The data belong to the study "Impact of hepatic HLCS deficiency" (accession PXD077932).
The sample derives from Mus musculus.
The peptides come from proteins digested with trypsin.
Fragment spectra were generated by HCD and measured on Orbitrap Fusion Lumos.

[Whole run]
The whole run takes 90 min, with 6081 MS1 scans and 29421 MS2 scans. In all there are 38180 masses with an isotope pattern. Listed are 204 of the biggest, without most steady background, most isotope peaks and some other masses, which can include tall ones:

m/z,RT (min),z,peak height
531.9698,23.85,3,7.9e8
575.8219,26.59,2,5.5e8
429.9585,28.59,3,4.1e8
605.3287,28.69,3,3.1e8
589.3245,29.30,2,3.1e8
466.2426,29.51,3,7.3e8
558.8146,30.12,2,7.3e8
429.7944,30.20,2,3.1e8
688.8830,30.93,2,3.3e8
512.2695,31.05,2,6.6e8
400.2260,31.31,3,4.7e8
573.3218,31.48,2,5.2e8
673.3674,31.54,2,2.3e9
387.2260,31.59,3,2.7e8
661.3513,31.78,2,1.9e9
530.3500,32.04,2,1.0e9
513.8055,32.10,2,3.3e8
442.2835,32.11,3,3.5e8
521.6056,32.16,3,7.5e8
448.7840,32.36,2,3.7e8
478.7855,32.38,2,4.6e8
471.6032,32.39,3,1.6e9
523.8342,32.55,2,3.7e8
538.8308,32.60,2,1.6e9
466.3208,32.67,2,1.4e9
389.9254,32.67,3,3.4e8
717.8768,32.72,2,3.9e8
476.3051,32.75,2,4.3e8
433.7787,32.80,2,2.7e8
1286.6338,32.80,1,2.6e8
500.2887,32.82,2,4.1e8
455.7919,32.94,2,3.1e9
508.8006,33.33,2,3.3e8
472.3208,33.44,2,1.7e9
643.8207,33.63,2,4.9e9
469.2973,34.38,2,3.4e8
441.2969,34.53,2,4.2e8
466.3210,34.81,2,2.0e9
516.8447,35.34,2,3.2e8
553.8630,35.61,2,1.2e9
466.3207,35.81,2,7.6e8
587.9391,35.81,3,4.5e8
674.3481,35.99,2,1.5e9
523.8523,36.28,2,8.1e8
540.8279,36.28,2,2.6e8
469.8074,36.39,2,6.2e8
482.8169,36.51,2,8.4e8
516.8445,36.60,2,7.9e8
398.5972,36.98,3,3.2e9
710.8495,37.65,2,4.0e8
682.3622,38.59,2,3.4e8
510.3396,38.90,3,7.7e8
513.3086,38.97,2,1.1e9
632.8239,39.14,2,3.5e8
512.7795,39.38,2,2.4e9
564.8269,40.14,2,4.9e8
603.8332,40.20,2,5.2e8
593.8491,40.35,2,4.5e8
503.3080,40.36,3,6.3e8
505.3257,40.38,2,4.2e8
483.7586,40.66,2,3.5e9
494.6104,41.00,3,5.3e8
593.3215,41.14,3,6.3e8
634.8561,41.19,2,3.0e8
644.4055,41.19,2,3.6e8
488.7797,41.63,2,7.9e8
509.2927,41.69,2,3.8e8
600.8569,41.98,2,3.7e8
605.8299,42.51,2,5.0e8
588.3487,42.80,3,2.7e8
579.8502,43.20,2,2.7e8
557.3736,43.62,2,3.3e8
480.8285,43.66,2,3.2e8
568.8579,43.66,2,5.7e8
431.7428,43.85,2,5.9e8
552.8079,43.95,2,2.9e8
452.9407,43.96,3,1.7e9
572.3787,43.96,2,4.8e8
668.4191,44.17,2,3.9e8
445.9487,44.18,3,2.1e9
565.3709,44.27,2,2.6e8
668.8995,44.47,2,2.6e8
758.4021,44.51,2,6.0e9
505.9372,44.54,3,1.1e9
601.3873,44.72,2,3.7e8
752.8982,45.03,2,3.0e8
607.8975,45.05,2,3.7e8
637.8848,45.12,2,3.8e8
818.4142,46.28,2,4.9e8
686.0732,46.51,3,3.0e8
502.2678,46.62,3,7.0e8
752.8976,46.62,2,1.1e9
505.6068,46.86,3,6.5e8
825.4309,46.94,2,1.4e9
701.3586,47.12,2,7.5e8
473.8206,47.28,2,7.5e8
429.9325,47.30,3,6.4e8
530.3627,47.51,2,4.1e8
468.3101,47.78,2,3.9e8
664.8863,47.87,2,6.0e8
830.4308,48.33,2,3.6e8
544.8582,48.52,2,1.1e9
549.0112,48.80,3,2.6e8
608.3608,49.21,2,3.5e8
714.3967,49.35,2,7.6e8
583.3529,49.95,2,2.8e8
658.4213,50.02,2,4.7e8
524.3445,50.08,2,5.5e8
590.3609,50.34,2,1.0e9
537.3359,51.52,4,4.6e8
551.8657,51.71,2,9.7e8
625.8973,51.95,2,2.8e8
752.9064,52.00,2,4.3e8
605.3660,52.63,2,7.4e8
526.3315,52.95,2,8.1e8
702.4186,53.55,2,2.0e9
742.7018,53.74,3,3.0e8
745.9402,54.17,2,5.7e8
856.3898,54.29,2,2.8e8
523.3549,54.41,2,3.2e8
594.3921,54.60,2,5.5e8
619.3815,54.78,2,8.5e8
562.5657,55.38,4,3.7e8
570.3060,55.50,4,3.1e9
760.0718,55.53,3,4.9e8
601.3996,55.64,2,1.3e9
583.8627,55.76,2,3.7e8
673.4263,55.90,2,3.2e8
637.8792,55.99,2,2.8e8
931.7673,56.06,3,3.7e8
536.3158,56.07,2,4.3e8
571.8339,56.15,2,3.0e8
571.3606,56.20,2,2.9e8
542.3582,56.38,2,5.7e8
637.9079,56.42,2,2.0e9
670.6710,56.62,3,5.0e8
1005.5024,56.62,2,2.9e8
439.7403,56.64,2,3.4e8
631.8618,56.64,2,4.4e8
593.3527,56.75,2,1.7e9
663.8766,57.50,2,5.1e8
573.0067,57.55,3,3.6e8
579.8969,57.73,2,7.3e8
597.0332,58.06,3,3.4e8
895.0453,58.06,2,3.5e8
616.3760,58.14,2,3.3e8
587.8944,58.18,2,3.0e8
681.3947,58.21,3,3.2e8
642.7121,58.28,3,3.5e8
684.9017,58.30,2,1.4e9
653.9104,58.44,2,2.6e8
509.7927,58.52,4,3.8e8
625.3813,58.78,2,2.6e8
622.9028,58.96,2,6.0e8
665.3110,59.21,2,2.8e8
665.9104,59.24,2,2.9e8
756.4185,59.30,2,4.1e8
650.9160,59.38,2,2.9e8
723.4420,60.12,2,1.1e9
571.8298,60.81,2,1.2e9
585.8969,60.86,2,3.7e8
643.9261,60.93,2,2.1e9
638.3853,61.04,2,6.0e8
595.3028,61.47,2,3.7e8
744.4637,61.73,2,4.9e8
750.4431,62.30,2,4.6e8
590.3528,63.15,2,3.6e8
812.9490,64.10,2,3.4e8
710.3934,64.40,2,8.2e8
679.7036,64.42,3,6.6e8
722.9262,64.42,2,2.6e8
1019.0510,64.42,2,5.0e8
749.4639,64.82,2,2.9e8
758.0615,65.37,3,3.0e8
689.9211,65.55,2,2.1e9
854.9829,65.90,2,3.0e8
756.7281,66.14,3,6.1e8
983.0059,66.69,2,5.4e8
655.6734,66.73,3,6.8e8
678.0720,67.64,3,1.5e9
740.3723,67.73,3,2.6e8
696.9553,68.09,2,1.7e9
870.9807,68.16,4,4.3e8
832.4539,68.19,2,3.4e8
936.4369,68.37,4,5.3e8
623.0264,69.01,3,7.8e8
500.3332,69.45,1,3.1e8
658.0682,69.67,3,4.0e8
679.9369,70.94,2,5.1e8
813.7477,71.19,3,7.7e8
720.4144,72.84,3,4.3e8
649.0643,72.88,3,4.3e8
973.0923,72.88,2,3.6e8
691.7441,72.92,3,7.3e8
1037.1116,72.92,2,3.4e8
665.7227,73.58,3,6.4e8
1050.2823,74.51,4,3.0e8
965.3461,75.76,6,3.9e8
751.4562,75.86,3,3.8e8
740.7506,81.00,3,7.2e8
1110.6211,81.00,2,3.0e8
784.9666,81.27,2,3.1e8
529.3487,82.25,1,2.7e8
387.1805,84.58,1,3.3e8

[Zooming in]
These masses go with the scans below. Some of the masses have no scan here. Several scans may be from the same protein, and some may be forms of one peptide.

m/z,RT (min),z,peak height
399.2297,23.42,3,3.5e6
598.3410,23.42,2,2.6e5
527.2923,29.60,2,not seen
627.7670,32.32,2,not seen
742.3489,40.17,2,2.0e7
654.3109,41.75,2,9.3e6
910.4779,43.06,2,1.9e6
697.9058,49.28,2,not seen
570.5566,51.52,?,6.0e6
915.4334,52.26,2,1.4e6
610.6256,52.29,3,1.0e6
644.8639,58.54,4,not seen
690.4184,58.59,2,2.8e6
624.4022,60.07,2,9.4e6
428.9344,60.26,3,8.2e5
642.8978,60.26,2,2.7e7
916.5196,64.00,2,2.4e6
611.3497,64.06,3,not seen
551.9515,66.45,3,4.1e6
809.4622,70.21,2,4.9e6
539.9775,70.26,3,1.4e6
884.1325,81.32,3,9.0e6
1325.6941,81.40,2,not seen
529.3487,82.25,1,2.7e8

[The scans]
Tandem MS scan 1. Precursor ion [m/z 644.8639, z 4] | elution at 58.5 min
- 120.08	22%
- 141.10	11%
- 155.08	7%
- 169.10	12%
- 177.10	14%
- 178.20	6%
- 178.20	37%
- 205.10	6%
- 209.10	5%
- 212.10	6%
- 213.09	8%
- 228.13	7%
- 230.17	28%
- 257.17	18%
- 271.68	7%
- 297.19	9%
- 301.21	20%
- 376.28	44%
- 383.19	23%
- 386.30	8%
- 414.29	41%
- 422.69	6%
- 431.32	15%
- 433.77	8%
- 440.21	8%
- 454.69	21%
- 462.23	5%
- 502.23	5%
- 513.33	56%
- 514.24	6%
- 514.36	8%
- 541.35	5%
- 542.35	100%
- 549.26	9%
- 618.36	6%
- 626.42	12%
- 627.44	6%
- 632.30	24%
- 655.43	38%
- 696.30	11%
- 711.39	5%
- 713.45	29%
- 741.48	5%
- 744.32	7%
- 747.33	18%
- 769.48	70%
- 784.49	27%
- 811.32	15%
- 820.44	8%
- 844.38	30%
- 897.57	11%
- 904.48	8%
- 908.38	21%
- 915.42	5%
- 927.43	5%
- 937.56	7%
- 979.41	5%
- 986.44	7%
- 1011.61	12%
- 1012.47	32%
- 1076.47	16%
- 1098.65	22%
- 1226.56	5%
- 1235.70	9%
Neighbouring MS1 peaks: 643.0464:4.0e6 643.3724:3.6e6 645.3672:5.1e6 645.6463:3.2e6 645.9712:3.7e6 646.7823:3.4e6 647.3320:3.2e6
Possible sequences:
1) [+229.1629]-AIQINPAFADAHSNLASIHK[+229.1629] [confident]
Source protein: UDP-N-acetylglucosamine--peptide N-acetylglucosaminyltransferase 110 kDa subunit (Ogt, Q8CGY8)
Fragment matches:
542.35 → b3
769.48 → b5
513.33 → y2
376.28 → y1
414.29 → b2
655.43 → b4
713.45 → y4
230.17 → tag ion
784.49 → y5
1098.65 → y8
120.08 → F immonium
301.21 → b1
257.17 → y2++
1011.61 → y7
626.42 → y3
169.10 → internal PA
141.10 → internal PA-CO
897.57 → y6
1235.70 → y9
820.44 → y13++
386.30 → a2
514.36 → a3
904.48 → y15++
937.56 → b7
228.13 → internal IN
618.36 → y9++
212.10 → internal NP
627.44 → a4
711.39 → y11++
741.48 → a5
502.23 → internal PAFAD
209.10 → internal AH

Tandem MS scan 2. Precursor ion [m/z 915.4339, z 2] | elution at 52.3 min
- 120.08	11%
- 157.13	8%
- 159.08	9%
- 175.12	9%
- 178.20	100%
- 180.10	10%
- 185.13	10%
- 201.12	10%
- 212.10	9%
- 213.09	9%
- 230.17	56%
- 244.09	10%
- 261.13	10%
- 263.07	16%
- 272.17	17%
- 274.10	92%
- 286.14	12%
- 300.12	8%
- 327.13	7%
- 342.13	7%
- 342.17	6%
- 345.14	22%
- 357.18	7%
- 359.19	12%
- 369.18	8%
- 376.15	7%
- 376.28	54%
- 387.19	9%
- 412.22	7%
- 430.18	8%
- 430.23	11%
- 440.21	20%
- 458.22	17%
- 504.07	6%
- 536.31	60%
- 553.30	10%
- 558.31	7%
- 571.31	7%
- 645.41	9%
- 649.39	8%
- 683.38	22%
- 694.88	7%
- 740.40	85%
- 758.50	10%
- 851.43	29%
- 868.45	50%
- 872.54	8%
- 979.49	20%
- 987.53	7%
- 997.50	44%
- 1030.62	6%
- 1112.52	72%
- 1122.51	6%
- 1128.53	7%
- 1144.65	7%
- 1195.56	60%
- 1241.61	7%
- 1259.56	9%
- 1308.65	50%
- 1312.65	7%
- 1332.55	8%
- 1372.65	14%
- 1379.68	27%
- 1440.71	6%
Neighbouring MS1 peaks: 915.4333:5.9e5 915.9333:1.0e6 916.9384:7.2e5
Possible sequences:
1) TGDIALM[+15.9949]DEQGFC[+57.0215]K[+229.1629] [confident]
Source protein: Medium-chain acyl-CoA ligase ACSF2, mitochondrial (Acsf2, Q8VCW8)
Fragment matches:
274.10 → b3
740.40 → y4
1112.52 → y7
1195.56 → y8-CH4SO
536.31 → y2
230.17 → tag ion
376.28 → y1
1308.65 → y9-CH4SO
868.45 → y5
997.50 → y6
851.43 → y5-NH3
1379.68 → y10-CH4SO
683.38 → y3
440.21 → b5-H2O
979.49 → y6-H2O
458.22 → b5
263.07 → internal M[+15.9949]D
1372.65 → y9
286.14 → internal GDI
359.19 → a4
430.23 → a5
120.08 → F immonium
261.13 → internal LM[+15.9949]
185.13 → internal IA
553.30 → b6-H2O
159.08 → b2
1259.56 → y8
387.19 → b4
369.18 → b4-H2O
157.13 → internal IA-CO
376.15 → internal LM[+15.9949]D
571.31 → b6
357.18 → internal GDIA

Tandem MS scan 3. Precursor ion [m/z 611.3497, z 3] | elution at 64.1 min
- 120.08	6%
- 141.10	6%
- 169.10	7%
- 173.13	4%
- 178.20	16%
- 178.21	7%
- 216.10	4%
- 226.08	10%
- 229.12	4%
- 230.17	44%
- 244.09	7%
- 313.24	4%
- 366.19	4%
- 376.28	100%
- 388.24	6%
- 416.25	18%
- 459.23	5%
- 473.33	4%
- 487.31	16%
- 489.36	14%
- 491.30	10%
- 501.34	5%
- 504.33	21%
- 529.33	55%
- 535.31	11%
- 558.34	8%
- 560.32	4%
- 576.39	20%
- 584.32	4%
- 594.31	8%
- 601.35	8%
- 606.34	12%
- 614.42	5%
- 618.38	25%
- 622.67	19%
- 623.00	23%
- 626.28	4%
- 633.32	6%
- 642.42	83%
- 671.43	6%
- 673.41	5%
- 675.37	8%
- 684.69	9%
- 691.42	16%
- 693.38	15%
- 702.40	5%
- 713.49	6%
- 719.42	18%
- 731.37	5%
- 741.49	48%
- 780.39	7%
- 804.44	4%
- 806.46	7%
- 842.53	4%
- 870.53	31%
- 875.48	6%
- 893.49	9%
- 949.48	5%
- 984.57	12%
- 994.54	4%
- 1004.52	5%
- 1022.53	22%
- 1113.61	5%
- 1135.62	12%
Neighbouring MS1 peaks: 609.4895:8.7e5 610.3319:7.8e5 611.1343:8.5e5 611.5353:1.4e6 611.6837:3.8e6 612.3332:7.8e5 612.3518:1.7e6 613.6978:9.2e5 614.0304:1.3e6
Possible sequences:
1) [+229.1629]-WLLVENETNQK[+229.1629] [confident]
Source protein: von Willebrand factor A domain-containing protein 8 (Vwa8, Q8CC88)
Fragment matches:
376.28 → y1
642.42 → b3
529.33 → b2
741.49 → b4
230.17 → tag ion
870.53 → b5
618.38 → y3
504.33 → y2
719.42 → y4
416.25 → b1
487.31 → y2-NH3
984.57 → b6
226.08 → internal EN-H2O
601.35 → y3-NH3
244.09 → internal EN
713.49 → a4
501.34 → a2
702.40 → y4-NH3
614.42 → a3
1113.61 → b7
216.10 → internal TN
229.12 → internal VE
842.53 → a5

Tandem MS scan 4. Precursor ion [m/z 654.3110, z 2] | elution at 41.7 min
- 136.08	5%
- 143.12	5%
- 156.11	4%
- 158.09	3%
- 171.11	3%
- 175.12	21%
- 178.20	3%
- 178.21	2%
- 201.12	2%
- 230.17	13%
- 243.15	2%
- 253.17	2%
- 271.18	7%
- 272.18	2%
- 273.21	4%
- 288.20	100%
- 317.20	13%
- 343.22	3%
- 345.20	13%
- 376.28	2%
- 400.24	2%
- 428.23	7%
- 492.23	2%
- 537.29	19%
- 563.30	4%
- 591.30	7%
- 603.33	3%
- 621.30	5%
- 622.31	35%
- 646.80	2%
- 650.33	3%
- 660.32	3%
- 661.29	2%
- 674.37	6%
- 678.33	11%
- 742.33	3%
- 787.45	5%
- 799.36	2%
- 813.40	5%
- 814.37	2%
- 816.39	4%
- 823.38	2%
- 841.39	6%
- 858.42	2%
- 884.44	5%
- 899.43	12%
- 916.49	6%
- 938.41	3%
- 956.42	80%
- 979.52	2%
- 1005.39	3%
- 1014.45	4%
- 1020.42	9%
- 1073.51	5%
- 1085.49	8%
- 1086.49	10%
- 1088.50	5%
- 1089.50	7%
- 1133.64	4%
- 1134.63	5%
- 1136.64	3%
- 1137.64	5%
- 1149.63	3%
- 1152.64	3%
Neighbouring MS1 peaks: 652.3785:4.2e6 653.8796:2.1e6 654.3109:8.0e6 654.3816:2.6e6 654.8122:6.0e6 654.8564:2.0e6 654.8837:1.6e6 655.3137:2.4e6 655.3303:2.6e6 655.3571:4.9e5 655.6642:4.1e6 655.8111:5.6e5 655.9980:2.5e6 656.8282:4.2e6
Possible sequences:
1) [+229.1629]-DM[+15.9949]YSYDIR [confident]
Source protein: Sarcosine dehydrogenase, mitochondrial (Sardh, Q99LB7)
Fragment matches:
288.20 → y2
956.42 → b6-CH4SO
622.31 → p-CH4SO++
175.12 → y1
345.20 → b1
230.17 → tag ion
317.20 → a1
899.43 → y7-CH4SO
678.33 → b4-CH4SO
1020.42 → b6
271.18 → y2-NH3
428.23 → b2-CH4SO
591.30 → b3-CH4SO
841.39 → b5-CH4SO
136.08 → Y immonium
816.39 → y6
158.09 → y1-NH3
742.33 → b4
799.36 → y6-NH3
492.23 → b2

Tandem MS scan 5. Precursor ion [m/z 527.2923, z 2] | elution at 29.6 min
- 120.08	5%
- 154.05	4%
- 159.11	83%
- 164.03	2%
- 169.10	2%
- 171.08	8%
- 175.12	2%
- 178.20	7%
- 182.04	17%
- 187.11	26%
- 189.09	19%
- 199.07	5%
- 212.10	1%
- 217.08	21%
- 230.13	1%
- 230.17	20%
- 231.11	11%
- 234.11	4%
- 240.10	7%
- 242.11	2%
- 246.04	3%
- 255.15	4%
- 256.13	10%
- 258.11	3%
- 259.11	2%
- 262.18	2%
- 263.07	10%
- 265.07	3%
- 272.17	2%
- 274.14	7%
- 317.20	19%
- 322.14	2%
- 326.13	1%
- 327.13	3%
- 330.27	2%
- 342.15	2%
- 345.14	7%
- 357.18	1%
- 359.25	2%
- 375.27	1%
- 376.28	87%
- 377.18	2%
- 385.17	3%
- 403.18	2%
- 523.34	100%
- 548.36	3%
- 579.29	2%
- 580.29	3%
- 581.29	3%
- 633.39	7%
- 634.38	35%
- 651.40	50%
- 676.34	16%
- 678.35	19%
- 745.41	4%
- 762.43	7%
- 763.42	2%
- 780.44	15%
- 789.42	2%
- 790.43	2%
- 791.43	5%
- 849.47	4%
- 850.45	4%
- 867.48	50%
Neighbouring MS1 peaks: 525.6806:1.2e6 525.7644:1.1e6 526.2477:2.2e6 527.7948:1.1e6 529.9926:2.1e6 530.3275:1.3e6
Possible sequences:
1) SVSEQFK[+229.1629] [confident]
Source protein: ATPase GET3 (Get3, O54984)
Fragment matches:
523.34 → y2
376.28 → y1
159.11 → a2
651.40 → y3
867.48 → y5
634.38 → y3-NH3
187.11 → b2
217.08 → internal SE
230.17 → tag ion
189.09 → internal SE-CO
780.44 → y4
256.13 → b3-H2O
274.14 → b3
762.43 → y4-H2O
240.10 → internal EQ-H2O
633.39 → y3-H2O
345.14 → internal SEQ
199.07 → internal SE-H2O
120.08 → F immonium
849.47 → y5-H2O
850.45 → y5-NH3
327.13 → internal SEQ-H2O
258.11 → internal EQ
385.17 → b4-H2O
763.42 → y4-NH3
359.25 → y1-NH3
403.18 → b4
169.10 → b2-H2O

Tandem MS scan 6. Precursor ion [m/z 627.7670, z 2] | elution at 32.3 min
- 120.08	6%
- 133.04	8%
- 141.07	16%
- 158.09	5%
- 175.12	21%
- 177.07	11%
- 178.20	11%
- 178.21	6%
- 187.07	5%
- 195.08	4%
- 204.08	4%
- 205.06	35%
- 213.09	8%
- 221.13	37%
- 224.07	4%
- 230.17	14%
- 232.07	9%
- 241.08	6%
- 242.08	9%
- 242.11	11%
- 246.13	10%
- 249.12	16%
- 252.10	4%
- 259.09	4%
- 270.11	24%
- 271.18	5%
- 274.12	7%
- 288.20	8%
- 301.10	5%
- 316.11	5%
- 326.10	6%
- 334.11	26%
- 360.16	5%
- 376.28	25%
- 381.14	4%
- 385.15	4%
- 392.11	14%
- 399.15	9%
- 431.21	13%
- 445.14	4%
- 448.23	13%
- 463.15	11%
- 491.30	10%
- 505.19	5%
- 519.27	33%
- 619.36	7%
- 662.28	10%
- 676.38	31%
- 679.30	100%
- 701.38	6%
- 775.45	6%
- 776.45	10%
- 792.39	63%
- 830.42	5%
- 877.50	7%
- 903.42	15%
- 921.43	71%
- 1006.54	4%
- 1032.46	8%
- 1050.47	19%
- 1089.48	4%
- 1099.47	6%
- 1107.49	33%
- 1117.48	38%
Possible sequences:
1) M[+15.9949]GEEIC[+57.0215]AC[+57.0215]IR [confident]
Source protein: Medium-chain acyl-CoA ligase ACSF2, mitochondrial (Acsf2, Q8VCW8)
Fragment matches:
679.30 → y5
921.43 → y7
792.39 → y6
205.06 → b2
1107.49 → y9
519.27 → y4
334.11 → b3
270.11 → b3-CH4SO
175.12 → y1
1050.47 → y8
141.07 → b2-CH4SO
903.42 → y7-H2O
392.11 → internal C[+57.0215]AC[+57.0215]
448.23 → y3
431.21 → y3-NH3
463.15 → b4
177.07 → a2
662.28 → y5-NH3
246.13 → internal IC[+57.0215]-CO
399.15 → b4-CH4SO
232.07 → internal C[+57.0215]A
133.04 → C(cam) immonium
1032.46 → y8-H2O
288.20 → y2
274.12 → internal IC[+57.0215]
241.08 → internal EE-H2O
187.07 → internal GE
505.19 → internal IC[+57.0215]AC[+57.0215]
316.11 → internal GEE
271.18 → y2-NH3
158.09 → y1-NH3
259.09 → internal EE
445.14 → b4-H2O
204.08 → internal C[+57.0215]A-CO
1089.48 → y9-H2O

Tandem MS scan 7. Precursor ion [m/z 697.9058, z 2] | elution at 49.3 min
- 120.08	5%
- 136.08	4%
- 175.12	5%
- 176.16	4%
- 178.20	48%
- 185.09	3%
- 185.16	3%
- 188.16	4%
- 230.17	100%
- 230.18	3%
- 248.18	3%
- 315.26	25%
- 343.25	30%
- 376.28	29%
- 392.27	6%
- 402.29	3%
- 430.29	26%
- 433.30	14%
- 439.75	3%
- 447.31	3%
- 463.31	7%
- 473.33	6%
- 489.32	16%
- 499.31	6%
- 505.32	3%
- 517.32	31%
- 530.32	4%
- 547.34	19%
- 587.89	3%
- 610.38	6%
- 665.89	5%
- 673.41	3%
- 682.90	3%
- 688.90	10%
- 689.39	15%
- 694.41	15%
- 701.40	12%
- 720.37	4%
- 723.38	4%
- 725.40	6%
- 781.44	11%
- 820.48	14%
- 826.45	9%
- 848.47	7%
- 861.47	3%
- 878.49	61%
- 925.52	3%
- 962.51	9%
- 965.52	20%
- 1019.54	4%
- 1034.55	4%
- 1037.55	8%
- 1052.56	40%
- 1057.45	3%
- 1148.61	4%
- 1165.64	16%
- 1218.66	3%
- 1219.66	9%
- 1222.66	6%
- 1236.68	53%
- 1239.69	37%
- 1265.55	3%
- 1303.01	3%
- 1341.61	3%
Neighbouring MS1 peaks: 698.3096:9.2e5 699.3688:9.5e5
Possible sequences:
1) [+229.1629]-LSSPSFNGK[+229.1629] [confident]
Source protein: Medium-chain acyl-CoA ligase ACSF2, mitochondrial (Acsf2, Q8VCW8)
Fragment matches:
230.17 → tag ion
878.49 → y6
1052.56 → y8
517.32 → b3
343.25 → b1
376.28 → y1
430.29 → b2
315.26 → a1
965.52 → y7
547.34 → y3
489.32 → a3
689.39 → p-NH3++
694.41 → y4
433.30 → y2
820.48 → a6
701.40 → b5
781.44 → y5
688.90 → p-H2O++
962.51 → b7
848.47 → b6
499.31 → b3-H2O
120.08 → F immonium
1019.54 → b8
1034.55 → y8-H2O
530.32 → y3-NH3
673.41 → a5
402.29 → a2
439.75 → y6++
185.09 → internal SP
861.47 → y6-NH3

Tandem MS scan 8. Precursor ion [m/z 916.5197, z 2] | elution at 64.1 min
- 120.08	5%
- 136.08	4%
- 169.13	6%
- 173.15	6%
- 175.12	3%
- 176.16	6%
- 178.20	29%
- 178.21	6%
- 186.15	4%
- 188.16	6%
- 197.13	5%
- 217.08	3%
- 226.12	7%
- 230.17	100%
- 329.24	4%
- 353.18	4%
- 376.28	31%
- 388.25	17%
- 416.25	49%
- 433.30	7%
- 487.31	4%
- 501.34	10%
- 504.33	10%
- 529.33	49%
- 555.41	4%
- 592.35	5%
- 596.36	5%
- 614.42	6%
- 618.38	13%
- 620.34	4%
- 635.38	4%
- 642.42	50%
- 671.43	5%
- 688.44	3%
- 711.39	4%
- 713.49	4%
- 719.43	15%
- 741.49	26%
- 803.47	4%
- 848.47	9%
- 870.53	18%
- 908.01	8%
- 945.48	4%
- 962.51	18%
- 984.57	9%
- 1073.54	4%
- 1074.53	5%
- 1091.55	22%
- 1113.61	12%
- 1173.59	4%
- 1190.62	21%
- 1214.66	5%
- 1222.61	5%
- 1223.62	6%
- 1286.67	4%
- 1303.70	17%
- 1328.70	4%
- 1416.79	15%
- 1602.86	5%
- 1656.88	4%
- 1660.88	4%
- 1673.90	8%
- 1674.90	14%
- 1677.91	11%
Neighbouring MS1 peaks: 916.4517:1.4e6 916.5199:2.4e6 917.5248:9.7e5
The same neutral mass as scan 3, at another charge and at about the same time. The peaks in common include scan 3's b4, b5, b6, b7, y1, y2, y3 and y4.
Possible sequences:
1) [+229.1629]-WLLVENETNQK[+229.1629] [confident]
Source protein: von Willebrand factor A domain-containing protein 8 (Vwa8, Q8CC88)
Fragment matches:
230.17 → tag ion
642.42 → b3
416.25 → b1
529.33 → b2
376.28 → y1
741.49 → b4
1091.55 → y7
1190.62 → y8
962.51 → y6
870.53 → b5
1303.70 → y9
388.25 → a1
1416.79 → y10
719.43 → y4
618.38 → y3
1113.61 → b7
504.33 → y2
501.34 → a2
984.57 → b6
848.47 → y5
908.01 → p-NH3++
614.42 → a3
1074.53 → y7-NH3
1214.66 → b8
1286.67 → y9-NH3
945.48 → y6-NH3
713.49 → a4
1173.59 → y8-NH3
1328.70 → b9
1073.54 → y7-H2O
487.31 → y2-NH3

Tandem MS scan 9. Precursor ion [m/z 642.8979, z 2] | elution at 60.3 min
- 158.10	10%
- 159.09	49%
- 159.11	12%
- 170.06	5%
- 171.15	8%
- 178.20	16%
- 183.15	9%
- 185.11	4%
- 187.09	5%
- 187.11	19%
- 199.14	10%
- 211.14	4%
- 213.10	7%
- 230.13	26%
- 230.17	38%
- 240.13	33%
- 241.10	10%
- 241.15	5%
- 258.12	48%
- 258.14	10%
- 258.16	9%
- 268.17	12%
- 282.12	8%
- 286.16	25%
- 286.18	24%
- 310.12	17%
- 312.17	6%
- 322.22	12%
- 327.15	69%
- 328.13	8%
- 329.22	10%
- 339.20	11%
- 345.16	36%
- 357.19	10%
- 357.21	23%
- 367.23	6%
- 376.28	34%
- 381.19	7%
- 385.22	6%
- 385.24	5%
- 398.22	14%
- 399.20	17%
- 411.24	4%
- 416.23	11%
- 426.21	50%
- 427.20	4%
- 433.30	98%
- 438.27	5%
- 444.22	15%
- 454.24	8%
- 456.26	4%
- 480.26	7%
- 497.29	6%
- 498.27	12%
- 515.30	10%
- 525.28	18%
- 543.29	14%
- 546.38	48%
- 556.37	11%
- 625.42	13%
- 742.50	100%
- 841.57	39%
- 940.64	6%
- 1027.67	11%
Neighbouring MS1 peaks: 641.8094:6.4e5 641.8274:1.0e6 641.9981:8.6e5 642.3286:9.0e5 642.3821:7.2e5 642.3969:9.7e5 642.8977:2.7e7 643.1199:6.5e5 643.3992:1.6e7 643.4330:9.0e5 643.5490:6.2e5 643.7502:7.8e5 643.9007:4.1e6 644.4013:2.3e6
Possible sequences:
1) WASVVVPLGK[+229.1629] [confident]
Source protein: H-2 class I histocompatibility antigen, Q10 alpha chain (H2-Q10, P01898) (or a close relative)
Fragment matches:
742.50 → y5
433.30 → y2
327.15 → b3-H2O
426.21 → b4-H2O
159.09 → W immonium
546.38 → y3
258.12 → b2
841.57 → y6
230.17 → tag ion
345.16 → b3
376.28 → y1
240.13 → internal ASV-H2O
230.13 → a2
286.18 → internal SVV
357.21 → internal ASVV
187.11 → internal SV
525.28 → b5-H2O
444.22 → b4
543.29 → b5
625.42 → y4-H2O
159.11 → internal SV-CO
268.17 → internal PLG
416.23 → a4
1027.67 → y8
515.30 → a5
258.14 → internal ASV
199.14 → internal VV
183.15 → internal PL-CO
171.15 → internal VV-CO
940.64 → y7
367.23 → internal VPLG
385.24 → internal SVVV
211.14 → internal PL

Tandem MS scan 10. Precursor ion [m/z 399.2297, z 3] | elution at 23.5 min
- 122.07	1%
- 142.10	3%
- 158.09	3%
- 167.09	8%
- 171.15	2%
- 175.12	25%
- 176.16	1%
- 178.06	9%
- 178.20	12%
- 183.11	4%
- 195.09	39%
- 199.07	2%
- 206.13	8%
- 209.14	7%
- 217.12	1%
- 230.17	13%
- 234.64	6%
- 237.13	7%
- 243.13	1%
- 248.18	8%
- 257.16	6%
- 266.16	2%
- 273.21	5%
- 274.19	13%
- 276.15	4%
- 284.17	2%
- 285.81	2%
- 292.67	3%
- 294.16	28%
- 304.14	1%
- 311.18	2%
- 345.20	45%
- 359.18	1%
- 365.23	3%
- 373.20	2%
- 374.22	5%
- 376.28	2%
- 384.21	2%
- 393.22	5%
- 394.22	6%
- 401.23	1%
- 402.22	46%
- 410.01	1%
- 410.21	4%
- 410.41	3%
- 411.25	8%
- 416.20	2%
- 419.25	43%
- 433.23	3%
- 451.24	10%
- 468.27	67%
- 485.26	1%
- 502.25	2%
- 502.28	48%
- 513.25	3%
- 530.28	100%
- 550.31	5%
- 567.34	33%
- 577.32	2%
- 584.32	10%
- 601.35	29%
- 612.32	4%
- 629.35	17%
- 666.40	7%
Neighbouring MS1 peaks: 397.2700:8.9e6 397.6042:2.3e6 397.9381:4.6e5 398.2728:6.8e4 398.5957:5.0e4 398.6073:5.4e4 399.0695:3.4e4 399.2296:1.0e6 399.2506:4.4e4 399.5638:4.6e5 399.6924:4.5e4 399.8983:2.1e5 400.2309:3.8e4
Possible sequences:
1) [+229.1629]-N[+0.9840]GQVVGHVR [confident]
Source protein: Sarcosine dehydrogenase, mitochondrial (Sardh, Q99LB7)
Fragment matches:
530.28 → b3
468.27 → y4
502.28 → a3
402.22 → b2
345.20 → b1
195.09 → internal GH
567.34 → y5
601.35 → a4
294.16 → internal VGH
175.12 → y1
629.35 → b4
230.17 → tag ion
274.19 → y2
451.24 → y4-NH3
206.13 → y3++
411.25 → y3
167.09 → internal GH-CO
237.13 → internal HV
666.40 → y6
209.14 → internal HV-CO
257.16 → y2-NH3
234.64 → y4++
394.22 → y3-NH3
393.22 → p-H2O+++
374.22 → a2
550.31 → y5-NH3
612.32 → b4-NH3
158.09 → y1-NH3
513.25 → b3-NH3
284.17 → y5++
384.21 → b2-H2O

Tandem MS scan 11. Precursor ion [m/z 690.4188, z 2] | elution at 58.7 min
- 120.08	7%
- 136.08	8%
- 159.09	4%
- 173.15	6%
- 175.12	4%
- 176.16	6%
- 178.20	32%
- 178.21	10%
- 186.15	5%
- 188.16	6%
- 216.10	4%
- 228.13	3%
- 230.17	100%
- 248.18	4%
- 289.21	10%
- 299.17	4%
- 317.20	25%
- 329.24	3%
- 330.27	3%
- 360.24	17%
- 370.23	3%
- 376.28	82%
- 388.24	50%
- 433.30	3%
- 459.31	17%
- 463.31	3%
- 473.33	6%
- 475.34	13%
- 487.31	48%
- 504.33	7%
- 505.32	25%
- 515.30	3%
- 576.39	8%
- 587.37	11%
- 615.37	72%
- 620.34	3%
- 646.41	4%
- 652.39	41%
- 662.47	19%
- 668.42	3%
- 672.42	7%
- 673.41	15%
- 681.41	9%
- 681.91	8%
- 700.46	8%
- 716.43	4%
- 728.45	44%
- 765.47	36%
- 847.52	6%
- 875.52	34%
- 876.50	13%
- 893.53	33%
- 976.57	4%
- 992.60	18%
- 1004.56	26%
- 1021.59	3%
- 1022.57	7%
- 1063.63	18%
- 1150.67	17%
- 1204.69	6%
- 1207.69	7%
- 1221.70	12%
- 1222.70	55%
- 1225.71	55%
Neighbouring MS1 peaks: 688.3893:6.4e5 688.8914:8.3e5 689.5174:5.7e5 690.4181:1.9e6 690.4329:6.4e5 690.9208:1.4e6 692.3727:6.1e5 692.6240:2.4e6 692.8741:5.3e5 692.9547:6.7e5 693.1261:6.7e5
Possible sequences:
1) [+229.1629]-SAVQLFEK[+229.1629] [confident]
Source protein: Choline/ethanolaminephosphotransferase 1 (Cept1, Q8BGS7)
Fragment matches:
230.17 → tag ion
376.28 → y1
615.37 → b4
388.24 → b2
487.31 → b3
728.45 → b5
652.39 → y3
765.47 → y4
875.52 → b6
893.53 → y5
1004.56 → b7
505.32 → y2
317.20 → b1
992.60 → y6
1063.63 → y7
360.24 → a2
459.31 → a3
876.50 → y5-NH3
587.37 → a4
289.21 → a1
681.41 → p-H2O++
700.46 → a5
681.91 → p-NH3++
120.08 → F immonium
847.52 → a6
976.57 → a7
299.17 → internal AVQ
370.23 → b2-H2O
228.13 → internal VQ

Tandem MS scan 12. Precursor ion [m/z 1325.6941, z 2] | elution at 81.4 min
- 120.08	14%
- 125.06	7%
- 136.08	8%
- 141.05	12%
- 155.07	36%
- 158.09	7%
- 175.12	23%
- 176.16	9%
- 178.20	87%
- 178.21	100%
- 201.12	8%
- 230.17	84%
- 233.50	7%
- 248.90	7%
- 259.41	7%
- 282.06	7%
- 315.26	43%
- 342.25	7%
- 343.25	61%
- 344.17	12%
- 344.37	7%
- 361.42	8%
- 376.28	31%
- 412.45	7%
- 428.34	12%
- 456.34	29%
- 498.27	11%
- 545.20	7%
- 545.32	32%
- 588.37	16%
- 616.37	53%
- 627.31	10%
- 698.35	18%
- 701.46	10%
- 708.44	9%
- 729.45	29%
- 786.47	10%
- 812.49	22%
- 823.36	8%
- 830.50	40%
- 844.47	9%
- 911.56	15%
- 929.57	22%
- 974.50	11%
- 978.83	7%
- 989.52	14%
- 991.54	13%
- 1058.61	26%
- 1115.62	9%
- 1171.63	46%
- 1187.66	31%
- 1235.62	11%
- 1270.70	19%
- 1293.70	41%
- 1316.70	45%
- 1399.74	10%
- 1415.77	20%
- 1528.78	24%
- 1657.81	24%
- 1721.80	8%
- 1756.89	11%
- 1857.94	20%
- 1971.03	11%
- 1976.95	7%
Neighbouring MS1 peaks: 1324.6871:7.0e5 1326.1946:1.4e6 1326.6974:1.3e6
Possible sequences:
1) [+229.1629]-LIC[+57.0215]LTVEEEVPM[+15.9949]FGLEAIWR [confident]
Source protein: Sarcosine dehydrogenase, mitochondrial (Sardh, Q99LB7)
Fragment matches:
230.17 → tag ion
343.25 → b1
616.37 → b3
1171.63 → y10-CH4SO
1316.70 → b9
315.26 → a1
1293.70 → p-CH4SO++
830.50 → b5
545.32 → y4
1187.66 → b8
729.45 → b4
456.34 → b2
1058.61 → b7
1528.78 → y13-CH4SO
1657.81 → y14-CH4SO
175.12 → y1
929.57 → b6
812.49 → b5-H2O
1857.94 → y16-CH4SO
1415.77 → b10
1270.70 → y11-CH4SO
588.37 → a3
911.56 → b6-H2O
120.08 → F immonium
991.54 → y8
428.34 → a2
344.17 → y2-NH3
1235.62 → y10
1971.03 → y17-CH4SO
974.50 → y8-NH3
1756.89 → y15-CH4SO
1399.74 → y12-CH4SO
701.46 → a4
844.47 → y7
201.12 → internal TV
158.09 → y1-NH3

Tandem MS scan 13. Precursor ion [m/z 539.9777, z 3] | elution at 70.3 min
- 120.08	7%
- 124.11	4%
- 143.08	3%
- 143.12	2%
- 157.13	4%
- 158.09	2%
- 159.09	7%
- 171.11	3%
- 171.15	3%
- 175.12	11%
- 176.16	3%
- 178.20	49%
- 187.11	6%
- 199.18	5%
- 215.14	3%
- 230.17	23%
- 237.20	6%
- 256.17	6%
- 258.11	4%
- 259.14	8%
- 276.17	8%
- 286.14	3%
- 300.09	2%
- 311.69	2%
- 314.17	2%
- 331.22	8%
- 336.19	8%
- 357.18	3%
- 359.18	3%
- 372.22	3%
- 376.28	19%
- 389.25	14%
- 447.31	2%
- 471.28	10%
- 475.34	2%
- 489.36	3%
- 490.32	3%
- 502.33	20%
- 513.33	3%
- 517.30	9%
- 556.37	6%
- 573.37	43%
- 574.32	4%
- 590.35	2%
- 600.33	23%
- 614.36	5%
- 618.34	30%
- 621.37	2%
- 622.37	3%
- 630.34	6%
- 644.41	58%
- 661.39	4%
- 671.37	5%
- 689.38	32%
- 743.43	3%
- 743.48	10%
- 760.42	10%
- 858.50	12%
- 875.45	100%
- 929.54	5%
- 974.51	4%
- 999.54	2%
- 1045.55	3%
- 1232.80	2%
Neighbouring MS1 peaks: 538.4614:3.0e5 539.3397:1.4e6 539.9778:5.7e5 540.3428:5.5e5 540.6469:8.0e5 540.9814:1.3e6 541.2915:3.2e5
Possible sequences:
1) [+229.1629]-TWTAADVAAIITR [confident]
Source protein: H-2 class I histocompatibility antigen, Q10 alpha chain (H2-Q10, P01898)
Fragment matches:
875.45 → b6
644.41 → y6
573.37 → y5
689.38 → b4
618.34 → b3
600.33 → b3-H2O
230.17 → tag ion
502.33 → y4
389.25 → y3
858.50 → y8
175.12 → y1
760.42 → b5
743.48 → y7
517.30 → b2
259.14 → y2-NH3
276.17 → y2
331.22 → b1
159.09 → W immonium
256.17 → internal AAI
929.54 → y9
671.37 → b4-H2O
258.11 → internal AAD
661.39 → a4
974.51 → b7
143.08 → internal AA
286.14 → internal ADV
215.14 → internal IT
357.18 → internal AADV
171.11 → internal VA
372.22 → y3-NH3
1045.55 → b8
158.09 → y1-NH3
143.12 → internal VA-CO
590.35 → a3

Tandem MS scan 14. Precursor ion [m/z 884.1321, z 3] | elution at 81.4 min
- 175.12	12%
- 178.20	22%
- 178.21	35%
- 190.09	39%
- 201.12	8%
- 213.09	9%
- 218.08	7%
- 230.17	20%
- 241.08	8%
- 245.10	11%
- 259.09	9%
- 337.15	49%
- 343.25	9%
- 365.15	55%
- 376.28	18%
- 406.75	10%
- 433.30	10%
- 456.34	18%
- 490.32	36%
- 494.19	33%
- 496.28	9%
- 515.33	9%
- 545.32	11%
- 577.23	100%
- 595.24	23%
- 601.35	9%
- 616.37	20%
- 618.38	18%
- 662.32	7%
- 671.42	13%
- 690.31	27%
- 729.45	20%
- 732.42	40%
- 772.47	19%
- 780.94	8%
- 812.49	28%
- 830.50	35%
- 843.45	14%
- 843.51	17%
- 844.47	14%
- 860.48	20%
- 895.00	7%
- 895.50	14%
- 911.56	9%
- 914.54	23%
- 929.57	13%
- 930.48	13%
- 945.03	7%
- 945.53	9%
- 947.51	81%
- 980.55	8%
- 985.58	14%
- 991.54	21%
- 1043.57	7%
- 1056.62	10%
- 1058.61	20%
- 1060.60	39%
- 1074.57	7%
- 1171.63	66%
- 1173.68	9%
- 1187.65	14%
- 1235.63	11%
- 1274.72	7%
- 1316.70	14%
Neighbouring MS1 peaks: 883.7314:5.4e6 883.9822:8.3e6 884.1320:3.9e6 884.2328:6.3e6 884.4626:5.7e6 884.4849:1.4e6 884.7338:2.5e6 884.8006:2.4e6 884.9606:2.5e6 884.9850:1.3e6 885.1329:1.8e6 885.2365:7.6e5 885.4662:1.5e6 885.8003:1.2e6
Same neutral mass as scan 12, in a different charge state and at about the same time. The peaks in common include that scan's b7, b8, b9, y1, y4, y7, y8 and y10.
Possible sequences:
1) [+229.1629]-LIC[+57.0215]LTVEEEVPM[+15.9949]FGLEAIWR [confident]
Source protein: Sarcosine dehydrogenase, mitochondrial (Sardh, Q99LB7)
Fragment matches:
1171.63 → y10-CH4SO
830.50 → b5
812.49 → b5-H2O
991.54 → y8
230.17 → tag ion
1058.61 → b7
729.45 → b4
616.37 → b3
456.34 → b2
1316.70 → b9
1187.65 → b8
844.47 → y7
929.57 → b6
175.12 → y1
1235.63 → y10
545.32 → y4
911.56 → b6-H2O
343.25 → b1
1074.57 → y9-CH4SO

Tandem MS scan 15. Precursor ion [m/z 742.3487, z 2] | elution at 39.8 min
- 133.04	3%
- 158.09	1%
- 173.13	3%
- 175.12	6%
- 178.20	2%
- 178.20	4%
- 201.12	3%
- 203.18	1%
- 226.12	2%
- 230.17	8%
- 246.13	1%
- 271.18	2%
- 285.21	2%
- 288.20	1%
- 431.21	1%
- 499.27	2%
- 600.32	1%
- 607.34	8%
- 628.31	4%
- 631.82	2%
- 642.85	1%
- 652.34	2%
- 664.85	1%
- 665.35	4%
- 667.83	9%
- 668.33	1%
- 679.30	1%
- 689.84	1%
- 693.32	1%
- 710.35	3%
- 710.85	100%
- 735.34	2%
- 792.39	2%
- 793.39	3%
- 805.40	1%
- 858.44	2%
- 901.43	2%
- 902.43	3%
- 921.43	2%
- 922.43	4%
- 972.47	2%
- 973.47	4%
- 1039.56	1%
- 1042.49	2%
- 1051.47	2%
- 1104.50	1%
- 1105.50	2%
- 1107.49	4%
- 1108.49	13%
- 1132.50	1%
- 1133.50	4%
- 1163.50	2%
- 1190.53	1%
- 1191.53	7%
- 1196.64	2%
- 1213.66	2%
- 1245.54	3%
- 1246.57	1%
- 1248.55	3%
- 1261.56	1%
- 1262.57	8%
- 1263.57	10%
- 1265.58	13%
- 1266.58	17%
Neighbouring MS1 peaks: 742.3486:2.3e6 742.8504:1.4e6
Compared with scan 6, this peptide measures about 229.16 Da heavier. The peaks in common include scan 6's y1, y2, y5, y6, y7 and y9.
Possible sequences:
1) [+229.1629]-M[+15.9949]GEEIC[+57.0215]AC[+57.0215]IR [fairly confident]
Source protein: Medium-chain acyl-CoA ligase ACSF2, mitochondrial (Acsf2, Q8VCW8)
Fragment matches:
230.17 → tag ion
175.12 → y1
628.31 → b4-CH4SO
1107.49 → y9
710.35 → p-CH4SO++
133.04 → C(cam) immonium
792.39 → y6
972.47 → b7-CH4SO
901.43 → b6-CH4SO
499.27 → b3-CH4SO
921.43 → y7
271.18 → y2-NH3
679.30 → y5
1132.50 → b8-CH4SO
288.20 → y2
158.09 → y1-NH3
805.40 → b5
431.21 → y3-NH3

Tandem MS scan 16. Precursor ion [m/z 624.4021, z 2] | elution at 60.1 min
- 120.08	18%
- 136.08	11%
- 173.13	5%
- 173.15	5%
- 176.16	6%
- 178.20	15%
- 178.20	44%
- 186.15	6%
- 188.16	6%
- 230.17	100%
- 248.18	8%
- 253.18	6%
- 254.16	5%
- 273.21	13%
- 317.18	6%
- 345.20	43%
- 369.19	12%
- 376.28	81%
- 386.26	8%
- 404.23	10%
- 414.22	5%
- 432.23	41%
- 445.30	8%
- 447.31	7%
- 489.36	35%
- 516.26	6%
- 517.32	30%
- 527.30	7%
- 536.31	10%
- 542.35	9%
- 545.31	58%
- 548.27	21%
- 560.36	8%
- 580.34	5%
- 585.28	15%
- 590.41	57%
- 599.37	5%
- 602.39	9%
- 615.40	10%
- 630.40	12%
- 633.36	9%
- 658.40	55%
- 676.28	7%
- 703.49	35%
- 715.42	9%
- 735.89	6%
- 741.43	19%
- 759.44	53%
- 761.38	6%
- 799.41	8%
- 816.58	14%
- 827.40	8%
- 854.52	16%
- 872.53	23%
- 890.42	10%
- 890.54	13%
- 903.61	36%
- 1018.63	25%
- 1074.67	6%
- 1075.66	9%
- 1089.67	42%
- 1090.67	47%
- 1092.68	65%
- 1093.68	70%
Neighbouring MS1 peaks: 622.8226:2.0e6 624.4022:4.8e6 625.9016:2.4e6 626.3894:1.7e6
Possible sequences:
1) [+229.1629]-DSLLTLK[+229.1629] [confident]
Source protein: Intersectin-1 (Itsn1, Q9Z0R4)
Fragment matches:
230.17 → tag ion
376.28 → y1
545.31 → b3
590.41 → y3
658.40 → b4
759.44 → b5
345.20 → b1
432.23 → b2
903.61 → y6
489.36 → y2
703.49 → y4
517.32 → a3
872.53 → b6
741.43 → b5-H2O
854.52 → b6-H2O
816.58 → y5
630.40 → a4
615.40 → p-H2O++
404.23 → a2
527.30 → b3-H2O
414.22 → b2-H2O

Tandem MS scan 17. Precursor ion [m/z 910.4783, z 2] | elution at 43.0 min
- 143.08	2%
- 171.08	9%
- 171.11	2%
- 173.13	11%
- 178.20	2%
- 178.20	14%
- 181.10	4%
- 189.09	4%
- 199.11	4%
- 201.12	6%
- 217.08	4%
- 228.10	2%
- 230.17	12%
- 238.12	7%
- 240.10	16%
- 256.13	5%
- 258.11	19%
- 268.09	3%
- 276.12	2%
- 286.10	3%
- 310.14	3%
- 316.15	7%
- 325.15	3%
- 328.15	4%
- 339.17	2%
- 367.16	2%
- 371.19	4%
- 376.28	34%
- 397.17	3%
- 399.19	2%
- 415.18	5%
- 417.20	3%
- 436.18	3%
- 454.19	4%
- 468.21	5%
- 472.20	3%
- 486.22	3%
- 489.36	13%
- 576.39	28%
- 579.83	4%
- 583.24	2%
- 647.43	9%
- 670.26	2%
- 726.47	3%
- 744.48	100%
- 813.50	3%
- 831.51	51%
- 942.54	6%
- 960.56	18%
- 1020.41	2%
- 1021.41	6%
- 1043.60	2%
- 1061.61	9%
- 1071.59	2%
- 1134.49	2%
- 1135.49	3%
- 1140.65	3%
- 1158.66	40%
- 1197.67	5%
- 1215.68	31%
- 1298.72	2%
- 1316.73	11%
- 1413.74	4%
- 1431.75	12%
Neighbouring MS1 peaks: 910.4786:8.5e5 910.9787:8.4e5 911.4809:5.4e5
Possible sequences:
1) STSIDTGPTESPASLK[+229.1629] [confident]
Source protein: Intersectin-1 (Itsn1, Q9Z0R4)
Fragment matches:
744.48 → y5
831.51 → y6
1158.66 → y9
376.28 → y1
1215.68 → y10
576.39 → y3
258.11 → b3-H2O
960.56 → y7
489.36 → y2
230.17 → tag ion
1431.75 → y12
173.13 → internal SI-CO
1316.73 → y11
647.43 → y4
171.08 → b2-H2O
1061.61 → y8
316.15 → internal SID
238.12 → internal TGP-H2O
942.54 → y7-H2O
201.12 → internal SI
256.13 → internal TGP
1197.67 → y10-H2O
415.18 → internal PTES
217.08 → internal DT
328.15 → internal PTE
371.19 → b4-H2O
181.10 → internal PT-H2O
189.09 → b2
579.83 → y9++
1413.74 → y12-H2O
199.11 → internal PT
726.47 → y5-H2O
486.22 → b5-H2O
1140.65 → y9-H2O
813.50 → y6-H2O
310.14 → internal PTE-H2O
417.20 → internal TSID
1298.72 → y11-H2O
276.12 → b3
171.11 → internal PT-CO
1043.60 → y8-H2O

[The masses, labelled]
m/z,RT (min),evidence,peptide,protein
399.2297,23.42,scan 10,[+229.1629]-N[+0.9840]GQVVGHVR,Sardh
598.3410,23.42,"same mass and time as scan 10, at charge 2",[+229.1629]-N[+0.9840]GQVVGHVR,Sardh
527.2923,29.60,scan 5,SVSEQFK[+229.1629],Get3
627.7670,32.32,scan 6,M[+15.9949]GEEIC[+57.0215]AC[+57.0215]IR,Acsf2
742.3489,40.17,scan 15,[+229.1629]-M[+15.9949]GEEIC[+57.0215]AC[+57.0215]IR,Acsf2
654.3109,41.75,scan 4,[+229.1629]-DM[+15.9949]YSYDIR,Sardh
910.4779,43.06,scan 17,STSIDTGPTESPASLK[+229.1629],Itsn1
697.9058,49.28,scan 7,[+229.1629]-LSSPSFNGK[+229.1629],Acsf2
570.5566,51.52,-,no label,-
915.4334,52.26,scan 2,TGDIALM[+15.9949]DEQGFC[+57.0215]K[+229.1629],Acsf2
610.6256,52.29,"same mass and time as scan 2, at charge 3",TGDIALM[+15.9949]DEQGFC[+57.0215]K[+229.1629],Acsf2
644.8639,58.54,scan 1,[+229.1629]-AIQINPAFADAHSNLASIHK[+229.1629],Ogt
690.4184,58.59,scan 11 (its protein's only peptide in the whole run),[+229.1629]-SAVQLFEK[+229.1629],Cept1 (rests on one peptide)
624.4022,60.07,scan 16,[+229.1629]-DSLLTLK[+229.1629],Itsn1
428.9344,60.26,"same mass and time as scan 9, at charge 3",WASVVVPLGK[+229.1629],H2-Q10 (or a close relative)
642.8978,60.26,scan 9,WASVVVPLGK[+229.1629],H2-Q10 (or a close relative)
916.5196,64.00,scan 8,[+229.1629]-WLLVENETNQK[+229.1629],Vwa8
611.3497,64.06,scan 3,[+229.1629]-WLLVENETNQK[+229.1629],Vwa8
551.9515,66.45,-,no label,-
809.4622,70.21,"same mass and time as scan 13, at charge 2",[+229.1629]-TWTAADVAAIITR,H2-Q10
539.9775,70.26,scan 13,[+229.1629]-TWTAADVAAIITR,H2-Q10
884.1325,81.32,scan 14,[+229.1629]-LIC[+57.0215]LTVEEEVPM[+15.9949]FGLEAIWR,Sardh
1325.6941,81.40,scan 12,[+229.1629]-LIC[+57.0215]LTVEEEVPM[+15.9949]FGLEAIWR,Sardh
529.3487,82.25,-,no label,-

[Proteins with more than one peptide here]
- Scans 2, 6, 7 and 15: 3 peptides of Medium-chain acyl-CoA ligase ACSF2, mitochondrial (Acsf2, Q8VCW8). These scans cover residues 331-339, 491-504 and 548-557 of its 615 residues.
- Scans 4, 10, 12 and 14: 3 peptides of Sarcosine dehydrogenase, mitochondrial (Sardh, Q99LB7). These scans cover residues 437-444 and 826-854 of its 919 residues.
- Scans 9 and 13: 2 peptides of H-2 class I histocompatibility antigen, Q10 alpha chain (H2-Q10, P01898). These scans cover residues 156-168 and 268-277 of its 325 residues. 1 of the peptides could also come from a close relative.
- Scans 16 and 17: 2 peptides of Intersectin-1 (Itsn1, Q9Z0R4). These scans cover residues 562-568 and 969-984 of its 1714 residues.